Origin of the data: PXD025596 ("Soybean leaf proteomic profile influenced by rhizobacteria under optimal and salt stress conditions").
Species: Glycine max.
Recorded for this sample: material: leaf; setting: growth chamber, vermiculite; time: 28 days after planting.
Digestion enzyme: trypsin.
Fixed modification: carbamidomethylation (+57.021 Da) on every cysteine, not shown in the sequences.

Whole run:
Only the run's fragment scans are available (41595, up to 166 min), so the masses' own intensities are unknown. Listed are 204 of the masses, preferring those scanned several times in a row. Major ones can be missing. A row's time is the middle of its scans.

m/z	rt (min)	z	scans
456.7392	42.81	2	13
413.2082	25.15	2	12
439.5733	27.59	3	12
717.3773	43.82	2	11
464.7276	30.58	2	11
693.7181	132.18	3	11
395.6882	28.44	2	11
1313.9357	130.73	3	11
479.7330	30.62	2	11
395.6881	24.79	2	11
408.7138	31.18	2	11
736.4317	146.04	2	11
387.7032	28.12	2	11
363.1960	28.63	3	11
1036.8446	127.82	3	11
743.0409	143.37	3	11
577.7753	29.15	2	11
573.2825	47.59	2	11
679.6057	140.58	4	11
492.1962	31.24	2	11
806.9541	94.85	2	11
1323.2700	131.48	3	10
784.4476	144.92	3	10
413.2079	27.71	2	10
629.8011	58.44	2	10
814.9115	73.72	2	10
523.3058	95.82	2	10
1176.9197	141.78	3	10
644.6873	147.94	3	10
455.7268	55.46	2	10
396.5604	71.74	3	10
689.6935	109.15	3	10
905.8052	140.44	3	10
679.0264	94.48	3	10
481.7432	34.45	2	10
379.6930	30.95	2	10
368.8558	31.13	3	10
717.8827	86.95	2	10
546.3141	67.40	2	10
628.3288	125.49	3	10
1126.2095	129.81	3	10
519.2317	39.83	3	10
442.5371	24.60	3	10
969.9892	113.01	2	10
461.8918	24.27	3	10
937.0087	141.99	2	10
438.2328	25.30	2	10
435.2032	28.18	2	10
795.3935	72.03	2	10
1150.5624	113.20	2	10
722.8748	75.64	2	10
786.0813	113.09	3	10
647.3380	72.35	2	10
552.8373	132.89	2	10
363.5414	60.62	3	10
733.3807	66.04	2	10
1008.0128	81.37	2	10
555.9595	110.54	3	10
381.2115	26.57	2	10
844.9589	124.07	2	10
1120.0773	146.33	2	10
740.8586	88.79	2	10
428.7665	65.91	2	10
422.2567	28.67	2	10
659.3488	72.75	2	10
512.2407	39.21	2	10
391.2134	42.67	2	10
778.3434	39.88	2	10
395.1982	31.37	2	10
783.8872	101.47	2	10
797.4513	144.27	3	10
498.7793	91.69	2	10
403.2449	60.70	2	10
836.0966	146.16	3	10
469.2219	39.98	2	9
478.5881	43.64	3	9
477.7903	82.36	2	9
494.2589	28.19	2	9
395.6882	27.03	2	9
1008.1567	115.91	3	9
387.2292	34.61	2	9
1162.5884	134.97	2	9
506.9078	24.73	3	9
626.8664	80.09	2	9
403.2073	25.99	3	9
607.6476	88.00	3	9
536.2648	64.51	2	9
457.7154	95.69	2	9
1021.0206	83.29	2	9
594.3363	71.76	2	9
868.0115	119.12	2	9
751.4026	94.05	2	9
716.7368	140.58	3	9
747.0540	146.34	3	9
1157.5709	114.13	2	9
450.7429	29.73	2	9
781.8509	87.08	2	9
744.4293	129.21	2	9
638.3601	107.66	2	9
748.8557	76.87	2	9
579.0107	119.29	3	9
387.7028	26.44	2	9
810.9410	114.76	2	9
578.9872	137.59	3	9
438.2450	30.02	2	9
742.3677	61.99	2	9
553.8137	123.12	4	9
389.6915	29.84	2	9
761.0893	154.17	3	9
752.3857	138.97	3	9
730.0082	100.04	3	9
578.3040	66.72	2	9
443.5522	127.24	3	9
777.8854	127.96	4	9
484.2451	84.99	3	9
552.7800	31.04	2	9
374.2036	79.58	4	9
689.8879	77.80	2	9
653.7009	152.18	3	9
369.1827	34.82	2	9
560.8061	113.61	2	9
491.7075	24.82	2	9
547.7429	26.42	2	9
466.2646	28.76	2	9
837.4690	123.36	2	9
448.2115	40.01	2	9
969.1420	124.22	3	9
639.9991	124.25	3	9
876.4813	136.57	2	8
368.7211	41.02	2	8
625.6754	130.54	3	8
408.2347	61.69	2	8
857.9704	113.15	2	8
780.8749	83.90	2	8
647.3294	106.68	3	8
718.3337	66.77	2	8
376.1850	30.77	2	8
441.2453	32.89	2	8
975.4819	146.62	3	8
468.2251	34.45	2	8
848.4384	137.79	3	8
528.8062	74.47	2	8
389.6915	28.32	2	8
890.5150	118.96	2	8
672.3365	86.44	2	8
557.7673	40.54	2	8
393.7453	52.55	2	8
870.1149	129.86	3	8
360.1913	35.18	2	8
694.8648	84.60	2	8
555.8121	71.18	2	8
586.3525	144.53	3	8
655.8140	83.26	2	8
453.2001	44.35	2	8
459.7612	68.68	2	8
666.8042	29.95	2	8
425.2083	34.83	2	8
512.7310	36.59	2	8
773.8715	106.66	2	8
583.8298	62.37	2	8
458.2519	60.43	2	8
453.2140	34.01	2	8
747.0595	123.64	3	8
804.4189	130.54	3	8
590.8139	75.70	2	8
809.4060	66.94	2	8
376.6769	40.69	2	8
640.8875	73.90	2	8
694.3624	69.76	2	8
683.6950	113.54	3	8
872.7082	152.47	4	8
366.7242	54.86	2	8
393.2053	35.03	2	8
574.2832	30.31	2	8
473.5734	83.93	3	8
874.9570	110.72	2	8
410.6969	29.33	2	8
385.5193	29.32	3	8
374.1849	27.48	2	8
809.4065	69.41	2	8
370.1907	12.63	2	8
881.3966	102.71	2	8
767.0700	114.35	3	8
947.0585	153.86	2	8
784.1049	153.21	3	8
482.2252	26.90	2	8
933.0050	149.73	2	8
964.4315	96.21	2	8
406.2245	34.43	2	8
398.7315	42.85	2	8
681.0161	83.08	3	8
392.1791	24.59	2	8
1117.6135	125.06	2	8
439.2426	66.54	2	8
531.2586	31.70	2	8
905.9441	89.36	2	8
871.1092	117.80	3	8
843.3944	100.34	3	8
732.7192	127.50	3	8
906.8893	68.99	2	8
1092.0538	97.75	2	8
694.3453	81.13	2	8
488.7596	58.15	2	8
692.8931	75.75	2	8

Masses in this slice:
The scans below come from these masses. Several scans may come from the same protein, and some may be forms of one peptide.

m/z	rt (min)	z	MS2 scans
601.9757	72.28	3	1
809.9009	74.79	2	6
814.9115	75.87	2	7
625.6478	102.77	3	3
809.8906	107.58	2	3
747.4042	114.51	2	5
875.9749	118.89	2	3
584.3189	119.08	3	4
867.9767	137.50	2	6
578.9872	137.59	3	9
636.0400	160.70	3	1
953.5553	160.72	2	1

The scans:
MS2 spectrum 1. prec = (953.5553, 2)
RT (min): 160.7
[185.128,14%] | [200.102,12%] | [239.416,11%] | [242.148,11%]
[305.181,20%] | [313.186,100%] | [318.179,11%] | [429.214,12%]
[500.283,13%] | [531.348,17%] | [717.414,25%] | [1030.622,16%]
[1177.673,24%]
What each peak is:
ion	m/z
y3 +TGK	305.181
y5 +II	531.348
y7 +GE	717.414
y10 +SLI	1030.622
y11 +F	1177.673
b2 +LA	185.128
b3 +Q	313.186
internal AQ	200.102
internal QL	242.148
internal LGF	318.179
Ranked matches:
1. LAQLGFVFSLIGEIITGK	very likely

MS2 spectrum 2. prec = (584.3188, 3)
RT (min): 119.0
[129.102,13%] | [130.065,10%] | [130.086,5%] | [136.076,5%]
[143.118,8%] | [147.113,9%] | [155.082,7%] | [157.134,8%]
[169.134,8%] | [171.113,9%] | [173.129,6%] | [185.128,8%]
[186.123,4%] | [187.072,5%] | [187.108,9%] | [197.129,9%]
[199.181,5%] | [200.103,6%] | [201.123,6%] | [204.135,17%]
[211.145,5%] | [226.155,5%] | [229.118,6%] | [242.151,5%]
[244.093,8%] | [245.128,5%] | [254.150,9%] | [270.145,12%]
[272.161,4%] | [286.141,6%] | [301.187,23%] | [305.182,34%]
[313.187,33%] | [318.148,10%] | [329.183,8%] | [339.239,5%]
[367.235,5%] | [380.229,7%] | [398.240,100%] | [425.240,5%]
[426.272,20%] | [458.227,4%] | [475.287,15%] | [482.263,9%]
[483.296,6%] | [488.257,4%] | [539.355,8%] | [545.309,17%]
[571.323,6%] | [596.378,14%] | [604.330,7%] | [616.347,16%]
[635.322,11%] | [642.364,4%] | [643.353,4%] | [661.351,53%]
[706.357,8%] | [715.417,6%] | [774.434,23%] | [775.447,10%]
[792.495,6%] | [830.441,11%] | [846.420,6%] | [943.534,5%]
What each peak is:
ion	m/z
y1 +K	147.113
y2 +G	204.135
y3 +T	305.182
y5 +GI	475.287
y6 +E	604.330
y7 +G	661.351
y8 +L	774.434
b2 +VA	171.113
b3 +M[+15.9949]	318.148
b5 +LG	488.257
b6 +F	635.322
b7 +A	706.357
y1-H2O	129.102
y1-NH3	130.086
y2-H2O	186.123
y2-NH3	187.108
y4-NH3²⁺	201.123
b3-CH4SO	254.150
b4-CH4SO	367.235
b6-CH4SO	571.323
b7-CH4SO	642.364
b9-H2O	846.420
a2	143.118
internal GEG	244.093
internal ASL	272.161
internal GITG	329.183
Ranked matches:
1. VAM[+15.9949]LGFAASLLGEGITGK	near certain

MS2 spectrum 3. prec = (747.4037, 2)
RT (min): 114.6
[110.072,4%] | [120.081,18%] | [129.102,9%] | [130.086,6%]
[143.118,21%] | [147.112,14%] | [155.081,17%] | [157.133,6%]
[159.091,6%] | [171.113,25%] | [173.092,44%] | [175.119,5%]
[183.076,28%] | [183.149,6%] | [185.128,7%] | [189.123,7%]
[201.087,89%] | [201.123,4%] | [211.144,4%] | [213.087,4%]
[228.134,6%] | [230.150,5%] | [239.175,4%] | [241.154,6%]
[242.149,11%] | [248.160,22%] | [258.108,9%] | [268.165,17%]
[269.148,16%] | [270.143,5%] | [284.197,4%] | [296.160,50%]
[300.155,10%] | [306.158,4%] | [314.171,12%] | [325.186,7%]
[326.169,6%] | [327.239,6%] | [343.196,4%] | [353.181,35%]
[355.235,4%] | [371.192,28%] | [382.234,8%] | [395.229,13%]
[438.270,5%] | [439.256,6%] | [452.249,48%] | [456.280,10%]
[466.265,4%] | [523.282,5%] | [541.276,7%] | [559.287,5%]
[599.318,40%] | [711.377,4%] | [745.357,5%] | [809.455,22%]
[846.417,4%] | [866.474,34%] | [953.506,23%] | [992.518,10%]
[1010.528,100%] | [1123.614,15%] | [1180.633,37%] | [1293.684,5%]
What each peak is:
ion	m/z
y1 +K	147.112
y2 +T	248.160
y3 +F	395.229
y4 +G	452.249
y5 +F	599.318
y7 +PL	809.455
y8 +G	866.474
y9 +S	953.506
y10 +G	1010.528
y11 +L	1123.614
y12 +G	1180.633
b2 +EA	201.087
b3 +L	314.171
b4 +G	371.192
y1-H2O	129.102
y1-NH3	130.086
y2-H2O	230.150
y10-H2O	992.518
b2-H2O	183.076
b3-H2O	296.160
b4-H2O	353.181
b5-H2O	466.265
b6-H2O	523.282
a2	173.092
a4	343.196
internal LG-CO	143.118
internal GP	155.081
internal AL-CO	157.133
internal LG	171.113
internal PL-CO	183.149
internal AL	185.128
internal PL	211.144
internal GLG	228.134
internal ALG	242.149
internal GPL	268.165
internal LGL	284.197
internal ALGL	355.235
imm. F	120.081
Ranked matches:
1. EALGLGSGPLFGFTK	near certain

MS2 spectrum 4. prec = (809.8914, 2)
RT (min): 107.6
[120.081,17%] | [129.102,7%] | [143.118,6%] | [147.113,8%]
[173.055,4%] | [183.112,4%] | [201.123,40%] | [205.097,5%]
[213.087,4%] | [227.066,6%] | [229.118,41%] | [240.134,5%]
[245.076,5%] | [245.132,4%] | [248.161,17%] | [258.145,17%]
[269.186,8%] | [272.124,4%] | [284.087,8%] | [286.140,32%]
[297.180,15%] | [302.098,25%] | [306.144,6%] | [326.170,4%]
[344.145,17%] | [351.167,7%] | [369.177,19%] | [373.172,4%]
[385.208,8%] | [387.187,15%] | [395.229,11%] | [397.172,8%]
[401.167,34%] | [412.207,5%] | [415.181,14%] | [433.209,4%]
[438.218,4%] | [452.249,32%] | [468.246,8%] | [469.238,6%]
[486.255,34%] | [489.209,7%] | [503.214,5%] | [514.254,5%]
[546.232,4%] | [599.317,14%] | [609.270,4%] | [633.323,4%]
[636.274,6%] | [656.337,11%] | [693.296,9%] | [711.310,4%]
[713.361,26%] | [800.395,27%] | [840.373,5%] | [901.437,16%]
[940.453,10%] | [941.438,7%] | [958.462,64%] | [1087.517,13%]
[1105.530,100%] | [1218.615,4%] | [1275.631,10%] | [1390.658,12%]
What each peak is:
ion	m/z
y1 +K	147.113
y2 +T	248.161
y3 +F	395.229
y4 +G	452.249
y5 +F	599.317
y6 +G	656.337
y7 +G	713.361
y8 +S	800.395
y9 +T	901.437
y10 +G	958.462
y11 +F	1105.530
y12 +I	1218.615
y13 +G	1275.631
y14 +D	1390.658
b2 +VE	229.118
b3 +D	344.145
b4 +G	401.167
b5 +I	514.254
y1-H2O	129.102
y10-H2O	940.453
y10-NH3	941.438
y11-H2O	1087.517
a2	201.123
a4	373.172
a5	486.255
internal DG	173.055
internal FG	205.097
internal ED-H2O	227.066
internal ED	245.076
internal EDG-H2O	284.087
internal DGI	286.140
internal EDG	302.098
internal FGT	306.144
internal EDGI	415.181
internal DGIF	433.209
imm. F	120.081
Ranked matches:
1. VEDGIFGTSGGFGFTK	near certain

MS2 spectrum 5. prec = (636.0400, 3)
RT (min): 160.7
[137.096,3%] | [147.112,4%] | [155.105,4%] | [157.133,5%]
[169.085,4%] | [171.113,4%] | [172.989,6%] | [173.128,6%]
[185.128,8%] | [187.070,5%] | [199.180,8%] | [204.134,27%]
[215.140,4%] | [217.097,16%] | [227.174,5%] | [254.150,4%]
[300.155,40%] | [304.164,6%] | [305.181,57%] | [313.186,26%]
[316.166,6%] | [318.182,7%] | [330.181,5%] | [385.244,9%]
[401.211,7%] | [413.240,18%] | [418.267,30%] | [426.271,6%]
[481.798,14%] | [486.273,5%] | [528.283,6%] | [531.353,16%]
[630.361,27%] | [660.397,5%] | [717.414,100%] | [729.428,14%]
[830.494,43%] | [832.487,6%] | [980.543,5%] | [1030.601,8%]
Same neutral mass as scan 1, at another charge and at about the same time. Shared peaks include scan 1's b2, b3, y3, y5, y7 and y10.
What each peak is:
ion	m/z
y1 +K	147.112
y2 +G	204.134
y3 +T	305.181
y4 +I	418.267
y5 +I	531.353
y6 +E	660.397
y7 +G	717.414
y8 +I	830.494
y10 +SL	1030.601
b2 +LA	185.128
b3 +Q	313.186
b4 +L	426.271
b6 +GF	630.361
b7 +V	729.428
a2	157.133
internal LG	171.113
internal GE	187.070
internal LI-CO	199.180
internal IT	215.140
internal LI	227.174
internal IGE	300.155
internal GFV	304.164
internal LGF	318.182
internal IITG	385.244
internal LIGE	413.240
Ranked matches:
1. LAQLGFVFSLIGEIITGK	near certain

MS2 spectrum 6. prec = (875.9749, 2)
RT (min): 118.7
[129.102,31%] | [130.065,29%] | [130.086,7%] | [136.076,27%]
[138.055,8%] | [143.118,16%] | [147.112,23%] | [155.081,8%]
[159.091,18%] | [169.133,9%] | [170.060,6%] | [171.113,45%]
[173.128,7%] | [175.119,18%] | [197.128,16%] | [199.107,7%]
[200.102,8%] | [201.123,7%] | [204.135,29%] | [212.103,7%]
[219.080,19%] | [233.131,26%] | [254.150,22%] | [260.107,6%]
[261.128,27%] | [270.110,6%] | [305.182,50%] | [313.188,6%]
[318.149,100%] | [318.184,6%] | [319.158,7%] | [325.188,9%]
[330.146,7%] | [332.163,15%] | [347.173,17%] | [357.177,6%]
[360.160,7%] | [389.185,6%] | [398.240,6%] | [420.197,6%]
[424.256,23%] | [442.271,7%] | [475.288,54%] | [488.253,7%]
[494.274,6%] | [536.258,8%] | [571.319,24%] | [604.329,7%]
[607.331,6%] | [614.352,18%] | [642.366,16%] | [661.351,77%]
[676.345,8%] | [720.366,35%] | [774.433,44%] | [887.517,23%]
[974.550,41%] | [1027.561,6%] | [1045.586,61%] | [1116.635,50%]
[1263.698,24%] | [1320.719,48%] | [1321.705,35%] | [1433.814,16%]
The same neutral mass as scan 2, in a different charge state and at about the same time. The peaks in common include that scan's b5, y1, y2, y3, y5, y6, y7 and y8.
What each peak is:
ion	m/z
y1 +K	147.112
y2 +G	204.135
y3 +T	305.182
y5 +GI	475.288
y6 +E	604.329
y7 +G	661.351
y8 +L	774.433
y9 +L	887.517
y10 +S	974.550
y11 +A	1045.586
y12 +A	1116.635
y13 +F	1263.698
y14 +G	1320.719
y15 +L	1433.814
b2 +VA	171.113
b3 +M[+15.9949]	318.149
b5 +LG	488.253
y1-H2O	129.102
y1-NH3	130.086
b3-CH4SO	254.150
b5-CH4SO	424.256
a2	143.118
internal SL-CO	173.128
internal SL	201.123
internal AM[+15.9949]	219.080
internal M[+15.9949]L-CO	233.131
internal M[+15.9949]L	261.128
internal AM[+15.9949]L	332.163
internal GFAA	347.173
internal LGEG	357.177
internal AM[+15.9949]LG	389.185
Ranked matches:
1. VAM[+15.9949]LGFAASLLGEGITGK	near certain

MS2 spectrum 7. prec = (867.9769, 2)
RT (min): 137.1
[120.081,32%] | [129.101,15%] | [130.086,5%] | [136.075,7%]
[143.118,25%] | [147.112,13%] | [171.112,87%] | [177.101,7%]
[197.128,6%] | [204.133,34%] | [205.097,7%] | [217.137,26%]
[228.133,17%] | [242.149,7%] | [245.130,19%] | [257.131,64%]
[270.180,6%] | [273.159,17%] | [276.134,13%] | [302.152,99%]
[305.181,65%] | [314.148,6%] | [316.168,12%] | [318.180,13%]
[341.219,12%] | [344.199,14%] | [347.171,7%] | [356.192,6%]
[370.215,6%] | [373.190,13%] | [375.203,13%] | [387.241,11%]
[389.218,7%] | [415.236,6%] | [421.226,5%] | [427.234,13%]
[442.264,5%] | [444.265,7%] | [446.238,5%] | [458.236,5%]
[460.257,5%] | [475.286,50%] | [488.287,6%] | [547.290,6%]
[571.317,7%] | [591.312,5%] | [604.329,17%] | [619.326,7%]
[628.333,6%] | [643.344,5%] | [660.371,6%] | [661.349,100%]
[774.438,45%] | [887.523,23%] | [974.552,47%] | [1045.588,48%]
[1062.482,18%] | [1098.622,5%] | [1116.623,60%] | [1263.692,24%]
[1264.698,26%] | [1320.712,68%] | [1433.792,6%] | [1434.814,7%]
Against scan 2, this peptide measures about 16.00 Da lighter. The peaks in common include scan 2's b2, y1, y2, y3, y5, y6, y7 and y8. Shifted by that mass: that scan's b3 to 302.152, b6 to 619.326.
What each peak is:
ion	m/z
y1 +K	147.112
y2 +G	204.133
y3 +T	305.181
y5 +GI	475.286
y6 +E	604.329
y7 +G	661.349
y8 +L	774.438
y9 +L	887.523
y9²⁺	444.265
y10 +S	974.552
y11 +A	1045.588
y12 +A	1116.623
y13 +F	1263.692
y14 +G	1320.712
y15 +L	1433.792
b2 +VA	171.112
b3 +M	302.152
b4 +L	415.236
b6 +GF	619.326
y1-H2O	129.101
y1-NH3	130.086
y7-H2O	643.344
y12-H2O	1098.622
a2	143.118
a4	387.241
internal GF-CO	177.101
internal GF	205.097
internal ML-CO	217.137
internal ML	245.130
internal GFA	276.134
internal AML	316.168
internal LGF	318.180
internal GFAA	347.171
internal AMLG	373.190
internal LGFA	389.218
imm. F	120.081
y13 iso1	1264.698
Ranked matches:
1. VAMLGFAASLLGEGITGK	near certain

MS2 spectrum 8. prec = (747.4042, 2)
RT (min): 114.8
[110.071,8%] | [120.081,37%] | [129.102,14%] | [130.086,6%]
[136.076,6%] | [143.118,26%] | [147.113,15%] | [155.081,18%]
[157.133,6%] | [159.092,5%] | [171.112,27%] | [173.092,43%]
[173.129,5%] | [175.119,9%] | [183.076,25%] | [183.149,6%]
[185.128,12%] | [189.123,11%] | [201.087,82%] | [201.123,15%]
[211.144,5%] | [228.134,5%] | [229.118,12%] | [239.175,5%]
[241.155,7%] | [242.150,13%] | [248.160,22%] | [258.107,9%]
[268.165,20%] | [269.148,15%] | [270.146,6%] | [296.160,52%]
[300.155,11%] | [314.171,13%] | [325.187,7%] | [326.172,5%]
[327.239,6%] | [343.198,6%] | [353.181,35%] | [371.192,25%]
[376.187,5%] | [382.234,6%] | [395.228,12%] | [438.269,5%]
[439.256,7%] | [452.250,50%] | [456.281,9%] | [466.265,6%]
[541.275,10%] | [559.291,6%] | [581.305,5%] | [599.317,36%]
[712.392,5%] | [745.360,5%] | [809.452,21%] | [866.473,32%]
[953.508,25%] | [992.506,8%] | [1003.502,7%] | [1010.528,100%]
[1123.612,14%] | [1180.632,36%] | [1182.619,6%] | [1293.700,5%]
Same precursor as scan 3 and at about the same time. The peaks in common include scan 3's y4, y5, y7, y8, y9, y10, y11 and y12.
What each peak is:
ion	m/z
y1 +K	147.113
y2 +T	248.160
y3 +F	395.228
y4 +G	452.250
y5 +F	599.317
y7 +PL	809.452
y8 +G	866.473
y9 +S	953.508
y10 +G	1010.528
y11 +L	1123.612
y12 +G	1180.632
b2 +EA	201.087
b3 +L	314.171
b4 +G	371.192
y1-H2O	129.102
y1-NH3	130.086
y5-H2O	581.305
b2-H2O	183.076
b3-H2O	296.160
b4-H2O	353.181
b5-H2O	466.265
a2	173.092
a4	343.198
internal LG-CO	143.118
internal GP	155.081
internal AL-CO	157.133
internal LG	171.112
internal PL-CO	183.149
internal AL	185.128
internal PL	211.144
internal GLG	228.134
internal ALG	242.150
internal GPL	268.165
imm. F	120.081
Ranked matches:
1. EALGLGSGPLFGFTK	near certain

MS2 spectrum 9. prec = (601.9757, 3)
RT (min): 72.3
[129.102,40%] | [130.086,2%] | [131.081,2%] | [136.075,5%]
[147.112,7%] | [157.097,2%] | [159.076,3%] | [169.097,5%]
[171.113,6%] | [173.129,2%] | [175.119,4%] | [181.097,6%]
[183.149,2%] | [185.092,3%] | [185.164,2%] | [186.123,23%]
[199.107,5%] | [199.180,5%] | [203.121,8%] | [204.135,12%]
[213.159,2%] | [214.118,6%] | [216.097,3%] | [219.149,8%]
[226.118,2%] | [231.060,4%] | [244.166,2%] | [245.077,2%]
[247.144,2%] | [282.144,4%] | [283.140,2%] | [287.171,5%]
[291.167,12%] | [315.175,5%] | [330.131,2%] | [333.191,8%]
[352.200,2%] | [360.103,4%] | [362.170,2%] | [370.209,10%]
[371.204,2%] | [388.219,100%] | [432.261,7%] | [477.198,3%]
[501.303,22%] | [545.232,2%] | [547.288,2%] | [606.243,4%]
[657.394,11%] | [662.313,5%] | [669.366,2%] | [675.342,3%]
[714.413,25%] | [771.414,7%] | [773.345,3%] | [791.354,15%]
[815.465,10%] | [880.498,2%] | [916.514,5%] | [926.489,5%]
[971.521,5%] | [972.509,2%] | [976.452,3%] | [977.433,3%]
What each peak is:
ion	m/z
y1 +K	147.112
y2 +G	204.135
y3 +S	291.167
y4 +P	388.219
y5 +I	501.303
y7 +GV	657.394
y8 +G	714.413
y9 +T	815.465
y10 +T	916.514
b2 +GK	186.123
b3 +F	333.191
b4 +V	432.261
b5 +D	547.288
b6 +D	662.313
b7 +E	791.354
y1-H2O	129.102
y1-NH3	130.086
y4-H2O	370.209
b2-NH3	169.097
b7-H2O	773.345
internal TG-CO	131.081
internal GV	157.097
internal TG	159.076
internal PT-CO	171.113
internal PT-H2O	181.097
internal PS	185.092
internal VI-CO	185.164
internal PT	199.107
internal VI	213.159
internal GGV	214.118
internal TGG	216.097
internal FV-CO	219.149
internal DD	231.060
internal DE	245.077
internal FV	247.144
internal VDD	330.131
internal DDE	360.103
internal FVD	362.170
internal FVDD	477.198
Ranked matches:
1. GKFVDDEPTTGGVIPSGK	near certain

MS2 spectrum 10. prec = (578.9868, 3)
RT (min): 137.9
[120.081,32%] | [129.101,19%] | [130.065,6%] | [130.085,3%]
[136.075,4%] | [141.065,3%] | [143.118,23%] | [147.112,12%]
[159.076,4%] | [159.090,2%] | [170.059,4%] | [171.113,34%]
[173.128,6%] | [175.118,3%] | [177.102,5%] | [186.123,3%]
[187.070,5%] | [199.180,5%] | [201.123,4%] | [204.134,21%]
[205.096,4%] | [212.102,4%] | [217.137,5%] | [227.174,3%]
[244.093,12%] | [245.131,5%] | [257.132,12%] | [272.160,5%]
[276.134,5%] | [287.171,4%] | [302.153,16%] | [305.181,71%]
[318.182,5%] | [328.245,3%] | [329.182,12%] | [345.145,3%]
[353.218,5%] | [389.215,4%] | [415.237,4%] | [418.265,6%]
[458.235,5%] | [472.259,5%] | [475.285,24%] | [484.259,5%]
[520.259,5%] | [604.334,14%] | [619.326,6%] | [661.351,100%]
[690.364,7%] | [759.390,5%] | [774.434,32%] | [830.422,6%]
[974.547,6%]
The same neutral mass as scan 7, in a different charge state. The peaks in common include that scan's y1, y2, y3, y5, y6, y7, y8 and y10.
What each peak is:
ion	m/z
y1 +K	147.112
y2 +G	204.134
y3 +T	305.181
y4 +I	418.265
y5 +G	475.285
y6 +E	604.334
y7 +G	661.351
y8 +L	774.434
y10 +SL	974.547
b2 +VA	171.113
b3 +M	302.153
b4 +L	415.237
b5 +G	472.259
b6 +F	619.326
b7 +A	690.364
y1-H2O	129.101
y1-NH3	130.085
y2-H2O	186.123
y3-H2O	287.171
y4-NH3²⁺	201.123
b9-H2O	830.422
a2	143.118
internal AS-H2O	141.065
internal AS	159.076
internal GF-CO	177.102
internal GE	187.070
internal LL-CO	199.180
internal GF	205.096
internal ML-CO	217.137
internal LL	227.174
internal GEG	244.093
internal ML	245.131
internal ASL	272.160
internal GFA	276.134
internal LGF	318.182
internal GITG	329.182
internal LGFA	389.215
imm. F	120.081
Ranked matches:
1. VAMLGFAASLLGEGITGK	near certain

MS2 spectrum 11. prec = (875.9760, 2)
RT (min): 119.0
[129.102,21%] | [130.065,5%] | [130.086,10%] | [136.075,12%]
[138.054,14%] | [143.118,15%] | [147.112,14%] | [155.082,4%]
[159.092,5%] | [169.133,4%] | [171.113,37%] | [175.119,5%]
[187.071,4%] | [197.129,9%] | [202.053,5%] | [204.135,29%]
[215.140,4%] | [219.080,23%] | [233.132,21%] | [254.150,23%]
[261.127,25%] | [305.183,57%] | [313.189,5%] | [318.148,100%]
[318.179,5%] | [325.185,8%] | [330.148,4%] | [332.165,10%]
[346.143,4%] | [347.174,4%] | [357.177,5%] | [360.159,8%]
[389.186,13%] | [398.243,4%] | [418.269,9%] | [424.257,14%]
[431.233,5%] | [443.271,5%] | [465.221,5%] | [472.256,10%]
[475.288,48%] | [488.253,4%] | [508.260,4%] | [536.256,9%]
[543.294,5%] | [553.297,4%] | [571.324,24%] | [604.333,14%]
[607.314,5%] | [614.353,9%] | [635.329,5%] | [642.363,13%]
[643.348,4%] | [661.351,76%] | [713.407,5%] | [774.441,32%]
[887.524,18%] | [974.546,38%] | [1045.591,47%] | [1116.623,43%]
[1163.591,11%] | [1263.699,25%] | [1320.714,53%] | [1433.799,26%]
Same precursor as scan 6 and at about the same time. Recurring here: that scan's y8, y9, y10, y11, y12, y13, y14 and y15.
What each peak is:
ion	m/z
y1 +K	147.112
y2 +G	204.135
y3 +T	305.183
y4 +I	418.269
y5 +G	475.288
y6 +E	604.333
y7 +G	661.351
y8 +L	774.441
y9 +L	887.524
y10 +S	974.546
y11 +A	1045.591
y12 +A	1116.623
y13 +F	1263.699
y14 +G	1320.714
y15 +L	1433.799
b2 +VA	171.113
b3 +M[+15.9949]	318.148
b4 +L	431.233
b5 +G	488.253
b6 +F	635.329
y1-H2O	129.102
y1-NH3	130.086
y7-H2O	643.348
b3-CH4SO	254.150
b5-CH4SO	424.257
b6-CH4SO	571.324
b7-CH4SO	642.363
a2	143.118
internal GE	187.071
internal IT-H2O	197.129
internal IT	215.140
internal AM[+15.9949]	219.080
internal M[+15.9949]L-CO	233.132
internal M[+15.9949]L	261.127
internal AM[+15.9949]L	332.165
internal GFAA	347.174
internal LGEG	357.177
internal AM[+15.9949]LG	389.186
internal M[+15.9949]LGF	465.221
Ranked matches:
1. VAM[+15.9949]LGFAASLLGEGITGK	near certain

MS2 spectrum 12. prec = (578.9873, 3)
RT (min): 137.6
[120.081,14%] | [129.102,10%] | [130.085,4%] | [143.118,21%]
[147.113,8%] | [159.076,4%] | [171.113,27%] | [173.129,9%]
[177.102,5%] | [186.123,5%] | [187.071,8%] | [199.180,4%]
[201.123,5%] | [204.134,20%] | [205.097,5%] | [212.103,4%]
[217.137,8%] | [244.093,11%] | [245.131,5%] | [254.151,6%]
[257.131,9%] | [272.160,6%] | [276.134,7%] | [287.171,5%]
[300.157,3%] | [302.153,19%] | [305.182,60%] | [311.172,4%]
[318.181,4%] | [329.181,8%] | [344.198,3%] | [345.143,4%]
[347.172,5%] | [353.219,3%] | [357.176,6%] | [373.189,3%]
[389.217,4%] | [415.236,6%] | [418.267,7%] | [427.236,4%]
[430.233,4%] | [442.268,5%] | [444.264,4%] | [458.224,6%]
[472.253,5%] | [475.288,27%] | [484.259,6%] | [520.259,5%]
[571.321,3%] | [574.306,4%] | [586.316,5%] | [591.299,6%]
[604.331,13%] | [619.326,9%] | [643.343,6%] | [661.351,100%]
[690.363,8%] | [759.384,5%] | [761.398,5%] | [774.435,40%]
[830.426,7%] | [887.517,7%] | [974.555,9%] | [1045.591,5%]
The same neutral mass as scan 7, at another charge and at about the same time. The peaks in common include that scan's y5, y6, y7, y8, y9, y9²⁺, y10 and y11.
What each peak is:
ion	m/z
y1 +K	147.113
y2 +G	204.134
y3 +T	305.182
y4 +I	418.267
y5 +G	475.288
y6 +E	604.331
y7 +G	661.351
y8 +L	774.435
y9 +L	887.517
y9²⁺	444.264
y10 +S	974.555
y11 +A	1045.591
b2 +VA	171.113
b3 +M	302.153
b4 +L	415.236
b5 +G	472.253
b6 +F	619.326
b7 +A	690.363
b8 +A	761.398
y1-H2O	129.102
y1-NH3	130.085
y2-H2O	186.123
y3-H2O	287.171
y4-NH3²⁺	201.123
y6-H2O	586.316
y7-H2O	643.343
b9-H2O	830.426
a2	143.118
internal AS	159.076
internal GF-CO	177.102
internal GE	187.071
internal GF	205.097
internal ML-CO	217.137
internal GEG	244.093
internal ML	245.131
internal ASL-H2O	254.151
internal ASL	272.160
internal GFA	276.134
internal LGE	300.157
internal LGF	318.181
internal GITG	329.181
internal GFAA	347.172
internal LGEG	357.176
internal AMLG	373.189
internal LGFA	389.217
imm. F	120.081
Ranked matches:
1. VAMLGFAASLLGEGITGK	near certain

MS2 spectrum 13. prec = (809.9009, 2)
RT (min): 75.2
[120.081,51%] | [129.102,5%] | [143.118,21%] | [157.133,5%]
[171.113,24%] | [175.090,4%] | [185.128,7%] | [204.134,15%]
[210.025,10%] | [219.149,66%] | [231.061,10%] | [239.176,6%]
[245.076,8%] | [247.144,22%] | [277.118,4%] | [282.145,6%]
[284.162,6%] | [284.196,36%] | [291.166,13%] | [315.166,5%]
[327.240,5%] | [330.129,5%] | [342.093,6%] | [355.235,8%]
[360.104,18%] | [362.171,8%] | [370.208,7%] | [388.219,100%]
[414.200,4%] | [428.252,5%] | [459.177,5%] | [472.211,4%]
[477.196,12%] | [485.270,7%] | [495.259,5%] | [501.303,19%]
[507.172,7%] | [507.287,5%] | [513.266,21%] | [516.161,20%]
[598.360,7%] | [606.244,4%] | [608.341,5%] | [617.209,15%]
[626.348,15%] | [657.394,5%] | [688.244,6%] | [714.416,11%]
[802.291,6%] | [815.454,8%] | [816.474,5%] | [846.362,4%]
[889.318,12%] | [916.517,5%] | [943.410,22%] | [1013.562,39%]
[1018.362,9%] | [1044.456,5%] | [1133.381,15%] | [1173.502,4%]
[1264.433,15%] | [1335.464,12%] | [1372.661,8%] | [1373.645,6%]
Compared with scan 9, this peptide measures about 185.12 Da lighter. Shared peaks include that scan's y2, y3, y4, y5, y7, y8, y9 and y10. Moved by the same mass: scan 9's b4 to 247.144 (b2 here), b5 to 362.171 (b3 here), b6 to 477.196 (b4 here), b7 to 606.244 (b5 here).
What each peak is:
ion	m/z
y2 +GK	204.134
y3 +S	291.166
y4 +P	388.219
y5 +I	501.303
y7 +GV	657.394
y8 +G	714.416
y9 +T	815.454
y10 +T	916.517
y11 +P	1013.562
y11²⁺	507.287
y14 +DDE	1372.661
b2 +FV	247.144
b3 +D	362.171
b4 +D	477.196
b5 +E	606.244
y1-H2O	129.102
y4-H2O	370.208
a2	219.149
internal DD	231.061
internal DE	245.076
internal TGGV	315.166
internal VDD	330.129
internal DDE-H2O	342.093
internal DDE	360.104
internal PTTGG	414.200
internal PTTGGV	513.266
imm. F	120.081
Ranked matches:
1. FVDDEPTTGGVIPSGK	near certain

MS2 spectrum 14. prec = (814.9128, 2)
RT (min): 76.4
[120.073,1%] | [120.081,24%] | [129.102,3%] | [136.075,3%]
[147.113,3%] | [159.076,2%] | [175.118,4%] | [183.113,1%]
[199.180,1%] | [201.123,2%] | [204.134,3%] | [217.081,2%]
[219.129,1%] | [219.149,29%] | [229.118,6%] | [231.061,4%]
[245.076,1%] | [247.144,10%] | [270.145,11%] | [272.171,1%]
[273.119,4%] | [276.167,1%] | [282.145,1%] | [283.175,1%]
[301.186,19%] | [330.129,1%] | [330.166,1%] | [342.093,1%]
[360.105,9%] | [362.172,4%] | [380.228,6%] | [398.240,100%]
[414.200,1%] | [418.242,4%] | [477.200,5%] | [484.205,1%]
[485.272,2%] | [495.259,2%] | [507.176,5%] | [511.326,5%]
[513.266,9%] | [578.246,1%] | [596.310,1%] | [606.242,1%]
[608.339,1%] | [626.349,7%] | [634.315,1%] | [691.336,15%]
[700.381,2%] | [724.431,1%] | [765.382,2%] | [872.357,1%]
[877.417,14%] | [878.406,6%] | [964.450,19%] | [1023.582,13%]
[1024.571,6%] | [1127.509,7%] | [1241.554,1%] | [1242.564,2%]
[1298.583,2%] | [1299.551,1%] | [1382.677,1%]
What each peak is:
ion	m/z
y1 +K	147.113
y2 +G	204.134
y3 +P	301.186
y4 +P	398.240
y5 +I	511.326
y8 +GGV	724.431
y11 +PTT	1023.582
y14 +DDE	1382.677
b2 +FV	247.144
b3 +D	362.172
b4 +D	477.200
b5 +E	606.242
y1-H2O	129.102
y3-H2O	283.175
y4-H2O	380.228
a2	219.149
a5	578.246
internal TG	159.076
internal DE-CO	217.081
internal DD	231.061
internal DE	245.076
internal VDD	330.129
internal DDE-H2O	342.093
internal DDE	360.105
internal PTTGG	414.200
internal PTTGGV	513.266
imm. F	120.081
Ranked matches:
1. FVDDEPTTGGVIPPGK	near certain
Probably mixed in: LDTGNYSWGSEAATR (2+), giving y1 175.118, b2 229.118, y2 276.167, b3 330.166, y4 418.242, y6 634.315, y7 691.336, y8 877.417, y9 964.450, y10 1127.509, y11 1241.554

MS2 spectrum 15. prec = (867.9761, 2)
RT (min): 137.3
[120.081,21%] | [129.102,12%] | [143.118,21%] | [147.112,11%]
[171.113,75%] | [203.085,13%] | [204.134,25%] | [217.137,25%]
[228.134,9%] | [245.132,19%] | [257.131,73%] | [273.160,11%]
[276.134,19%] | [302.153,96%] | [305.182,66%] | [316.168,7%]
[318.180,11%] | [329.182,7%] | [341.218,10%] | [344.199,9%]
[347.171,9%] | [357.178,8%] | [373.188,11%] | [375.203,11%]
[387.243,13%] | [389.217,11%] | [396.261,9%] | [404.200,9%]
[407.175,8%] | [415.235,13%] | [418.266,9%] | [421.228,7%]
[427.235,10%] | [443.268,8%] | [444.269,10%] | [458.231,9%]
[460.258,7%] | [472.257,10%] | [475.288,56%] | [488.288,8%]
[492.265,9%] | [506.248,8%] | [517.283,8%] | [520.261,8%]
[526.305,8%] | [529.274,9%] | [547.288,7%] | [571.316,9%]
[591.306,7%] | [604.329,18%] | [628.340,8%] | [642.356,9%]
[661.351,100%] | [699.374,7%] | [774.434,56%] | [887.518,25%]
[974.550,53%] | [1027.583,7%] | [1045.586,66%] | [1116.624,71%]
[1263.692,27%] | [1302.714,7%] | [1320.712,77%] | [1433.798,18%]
Same neutral mass as scan 10, in a different charge state. Recurring here: scan 10's y2, y3, y4, y5, y6, y7, y8 and y10.
What each peak is:
ion	m/z
y1 +K	147.112
y2 +G	204.134
y3 +T	305.182
y4 +I	418.266
y5 +G	475.288
y6 +E	604.329
y7 +G	661.351
y8 +L	774.434
y9 +L	887.518
y10 +S	974.550
y11 +A	1045.586
y12 +A	1116.624
y13 +F	1263.692
y14 +G	1320.712
y15 +L	1433.798
b2 +VA	171.113
b3 +M	302.153
b4 +L	415.235
b5 +G	472.257
y1-H2O	129.102
y11-H2O	1027.583
y14-H2O	1302.714
a2	143.118
a4	387.243
internal AM	203.085
internal ML-CO	217.137
internal ML	245.132
internal GFA	276.134
internal AML	316.168
internal LGF	318.180
internal GITG	329.182
internal GFAA	347.171
internal LGEG	357.178
internal AMLG	373.188
internal LGFA	389.217
imm. F	120.081
Ranked matches:
1. VAMLGFAASLLGEGITGK	near certain

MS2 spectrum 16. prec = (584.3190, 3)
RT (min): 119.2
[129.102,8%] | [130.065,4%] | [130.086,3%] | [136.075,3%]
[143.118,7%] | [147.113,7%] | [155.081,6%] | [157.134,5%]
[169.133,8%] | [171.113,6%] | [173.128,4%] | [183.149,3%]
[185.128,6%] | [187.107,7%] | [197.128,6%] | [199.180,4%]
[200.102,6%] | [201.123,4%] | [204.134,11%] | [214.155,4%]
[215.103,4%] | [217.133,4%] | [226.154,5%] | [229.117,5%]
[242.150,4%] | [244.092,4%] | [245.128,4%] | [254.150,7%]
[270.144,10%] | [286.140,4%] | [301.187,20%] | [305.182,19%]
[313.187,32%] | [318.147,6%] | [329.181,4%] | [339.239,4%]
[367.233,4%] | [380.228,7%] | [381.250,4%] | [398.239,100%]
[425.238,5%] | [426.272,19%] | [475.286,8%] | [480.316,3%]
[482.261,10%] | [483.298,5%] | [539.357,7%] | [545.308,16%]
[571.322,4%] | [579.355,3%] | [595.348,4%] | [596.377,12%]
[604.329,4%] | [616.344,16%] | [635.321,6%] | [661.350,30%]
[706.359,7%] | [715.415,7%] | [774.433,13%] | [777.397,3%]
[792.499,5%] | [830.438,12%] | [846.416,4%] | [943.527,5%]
Same neutral mass as scan 6, in a different charge state and at about the same time. Shared peaks include that scan's b3, y1, y2, y3, y5, y6, y7 and y8.
What each peak is:
ion	m/z
y1 +K	147.113
y2 +G	204.134
y3 +T	305.182
y5 +GI	475.286
y6 +E	604.329
y7 +G	661.350
y8 +L	774.433
b2 +VA	171.113
b3 +M[+15.9949]	318.147
b6 +LGF	635.321
b7 +A	706.359
b8 +A	777.397
y1-H2O	129.102
y1-NH3	130.086
y2-NH3	187.107
y4-NH3²⁺	201.123
b3-CH4SO	254.150
b4-CH4SO	367.233
b6-CH4SO	571.322
b9-H2O	846.416
a2	143.118
internal GEG	244.092
internal GITG	329.181
Ranked matches:
1. VAM[+15.9949]LGFAASLLGEGITGK	near certain

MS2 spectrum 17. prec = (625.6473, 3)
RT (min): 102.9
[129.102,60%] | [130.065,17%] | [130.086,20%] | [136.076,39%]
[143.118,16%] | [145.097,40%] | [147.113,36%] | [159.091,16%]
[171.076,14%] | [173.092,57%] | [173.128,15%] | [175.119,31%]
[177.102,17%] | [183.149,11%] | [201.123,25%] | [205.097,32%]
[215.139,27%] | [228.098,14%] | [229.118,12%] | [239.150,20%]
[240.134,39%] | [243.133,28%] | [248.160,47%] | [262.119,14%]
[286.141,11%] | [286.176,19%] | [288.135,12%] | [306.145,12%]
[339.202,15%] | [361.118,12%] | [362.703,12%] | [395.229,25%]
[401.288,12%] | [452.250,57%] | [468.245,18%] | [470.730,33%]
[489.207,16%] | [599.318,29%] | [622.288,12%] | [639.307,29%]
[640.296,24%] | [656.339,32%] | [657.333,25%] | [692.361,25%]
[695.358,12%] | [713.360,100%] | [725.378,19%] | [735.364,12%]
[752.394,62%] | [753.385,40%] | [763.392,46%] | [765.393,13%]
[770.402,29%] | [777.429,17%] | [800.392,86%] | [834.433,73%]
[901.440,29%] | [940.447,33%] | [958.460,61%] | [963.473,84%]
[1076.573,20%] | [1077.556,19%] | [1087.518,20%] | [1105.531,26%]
Relative to scan 4, this peptide measures about 256.15 Da heavier. Shared peaks include scan 4's y4, y5, y6, y7, y8, y9, y10 and y11. Moved by the same mass: scan 4's b5 to 770.402 (b7 here).
What each peak is:
ion	m/z
y1 +K	147.113
y2 +T	248.160
y3 +F	395.229
y4 +G	452.250
y5 +F	599.318
y6 +G	656.339
y7 +G	713.360
y8 +S	800.392
y9 +T	901.440
y10 +G	958.460
y11 +F	1105.531
b7	770.402
y1-H2O	129.102
y1-NH3	130.086
y10-H2O	940.447
y10-H2O²⁺	470.730
y11-H2O	1087.518
b2-H2O	239.150
b2-NH3	240.134
b3-NH3	339.202
b4-NH3	468.245
b6-H2O	639.307
b6-NH3	640.296
b7-H2O	752.394
internal FG-CO	177.102
internal VE-CO	201.123
internal FG	205.097
internal VE	229.118
internal GGF	262.119
internal DGI	286.141
internal FGT-H2O	288.135
internal FGT	306.145
Ranked matches:
1. QKVEDGIFGTSGGFGFTK	near certain

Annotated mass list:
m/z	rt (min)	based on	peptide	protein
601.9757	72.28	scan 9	GKFVDDEPTTGGVIPSGK	Photosystem II 22 kDa protein, chloroplastic (I1KA98)
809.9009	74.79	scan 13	FVDDEPTTGGVIPSGK	Photosystem II 22 kDa protein, chloroplastic (I1KA98)
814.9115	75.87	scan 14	FVDDEPTTGGVIPPGK	a variant or close relative of Photosystem II 22 kDa protein, chloroplastic (I1KA98)
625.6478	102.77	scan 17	QKVEDGIFGTSGGFGFTK	Photosystem II 22 kDa protein, chloroplastic (I1KA98)
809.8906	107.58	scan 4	VEDGIFGTSGGFGFTK	Photosystem II 22 kDa protein, chloroplastic (I1KA98)
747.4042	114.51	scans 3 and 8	EALGLGSGPLFGFTK	Photosystem II 22 kDa protein, chloroplastic (I1KA98)
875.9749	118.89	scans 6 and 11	VAM[+15.9949]LGFAASLLGEGITGK	Photosystem II 22 kDa protein, chloroplastic (I1KA98)
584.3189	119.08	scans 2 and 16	VAM[+15.9949]LGFAASLLGEGITGK	Photosystem II 22 kDa protein, chloroplastic (I1KA98)
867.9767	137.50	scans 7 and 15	VAMLGFAASLLGEGITGK	Photosystem II 22 kDa protein, chloroplastic (I1KA98)
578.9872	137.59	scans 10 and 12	VAMLGFAASLLGEGITGK	Photosystem II 22 kDa protein, chloroplastic (I1KA98)
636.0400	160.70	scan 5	LAQLGFVFSLIGEIITGK	Photosystem II 22 kDa protein, chloroplastic (I1KA98)
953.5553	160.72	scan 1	LAQLGFVFSLIGEIITGK	Photosystem II 22 kDa protein, chloroplastic (I1KA98)

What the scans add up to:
- Scans 1, 2, 3, 4, 5, 6, 7, 8, 9, 10, 11, 12, 13, 14, 15, 16 and 17: 8 peptides of Photosystem II 22 kDa protein, chloroplastic (LOC100779417, I1KA98) or of its close relatives.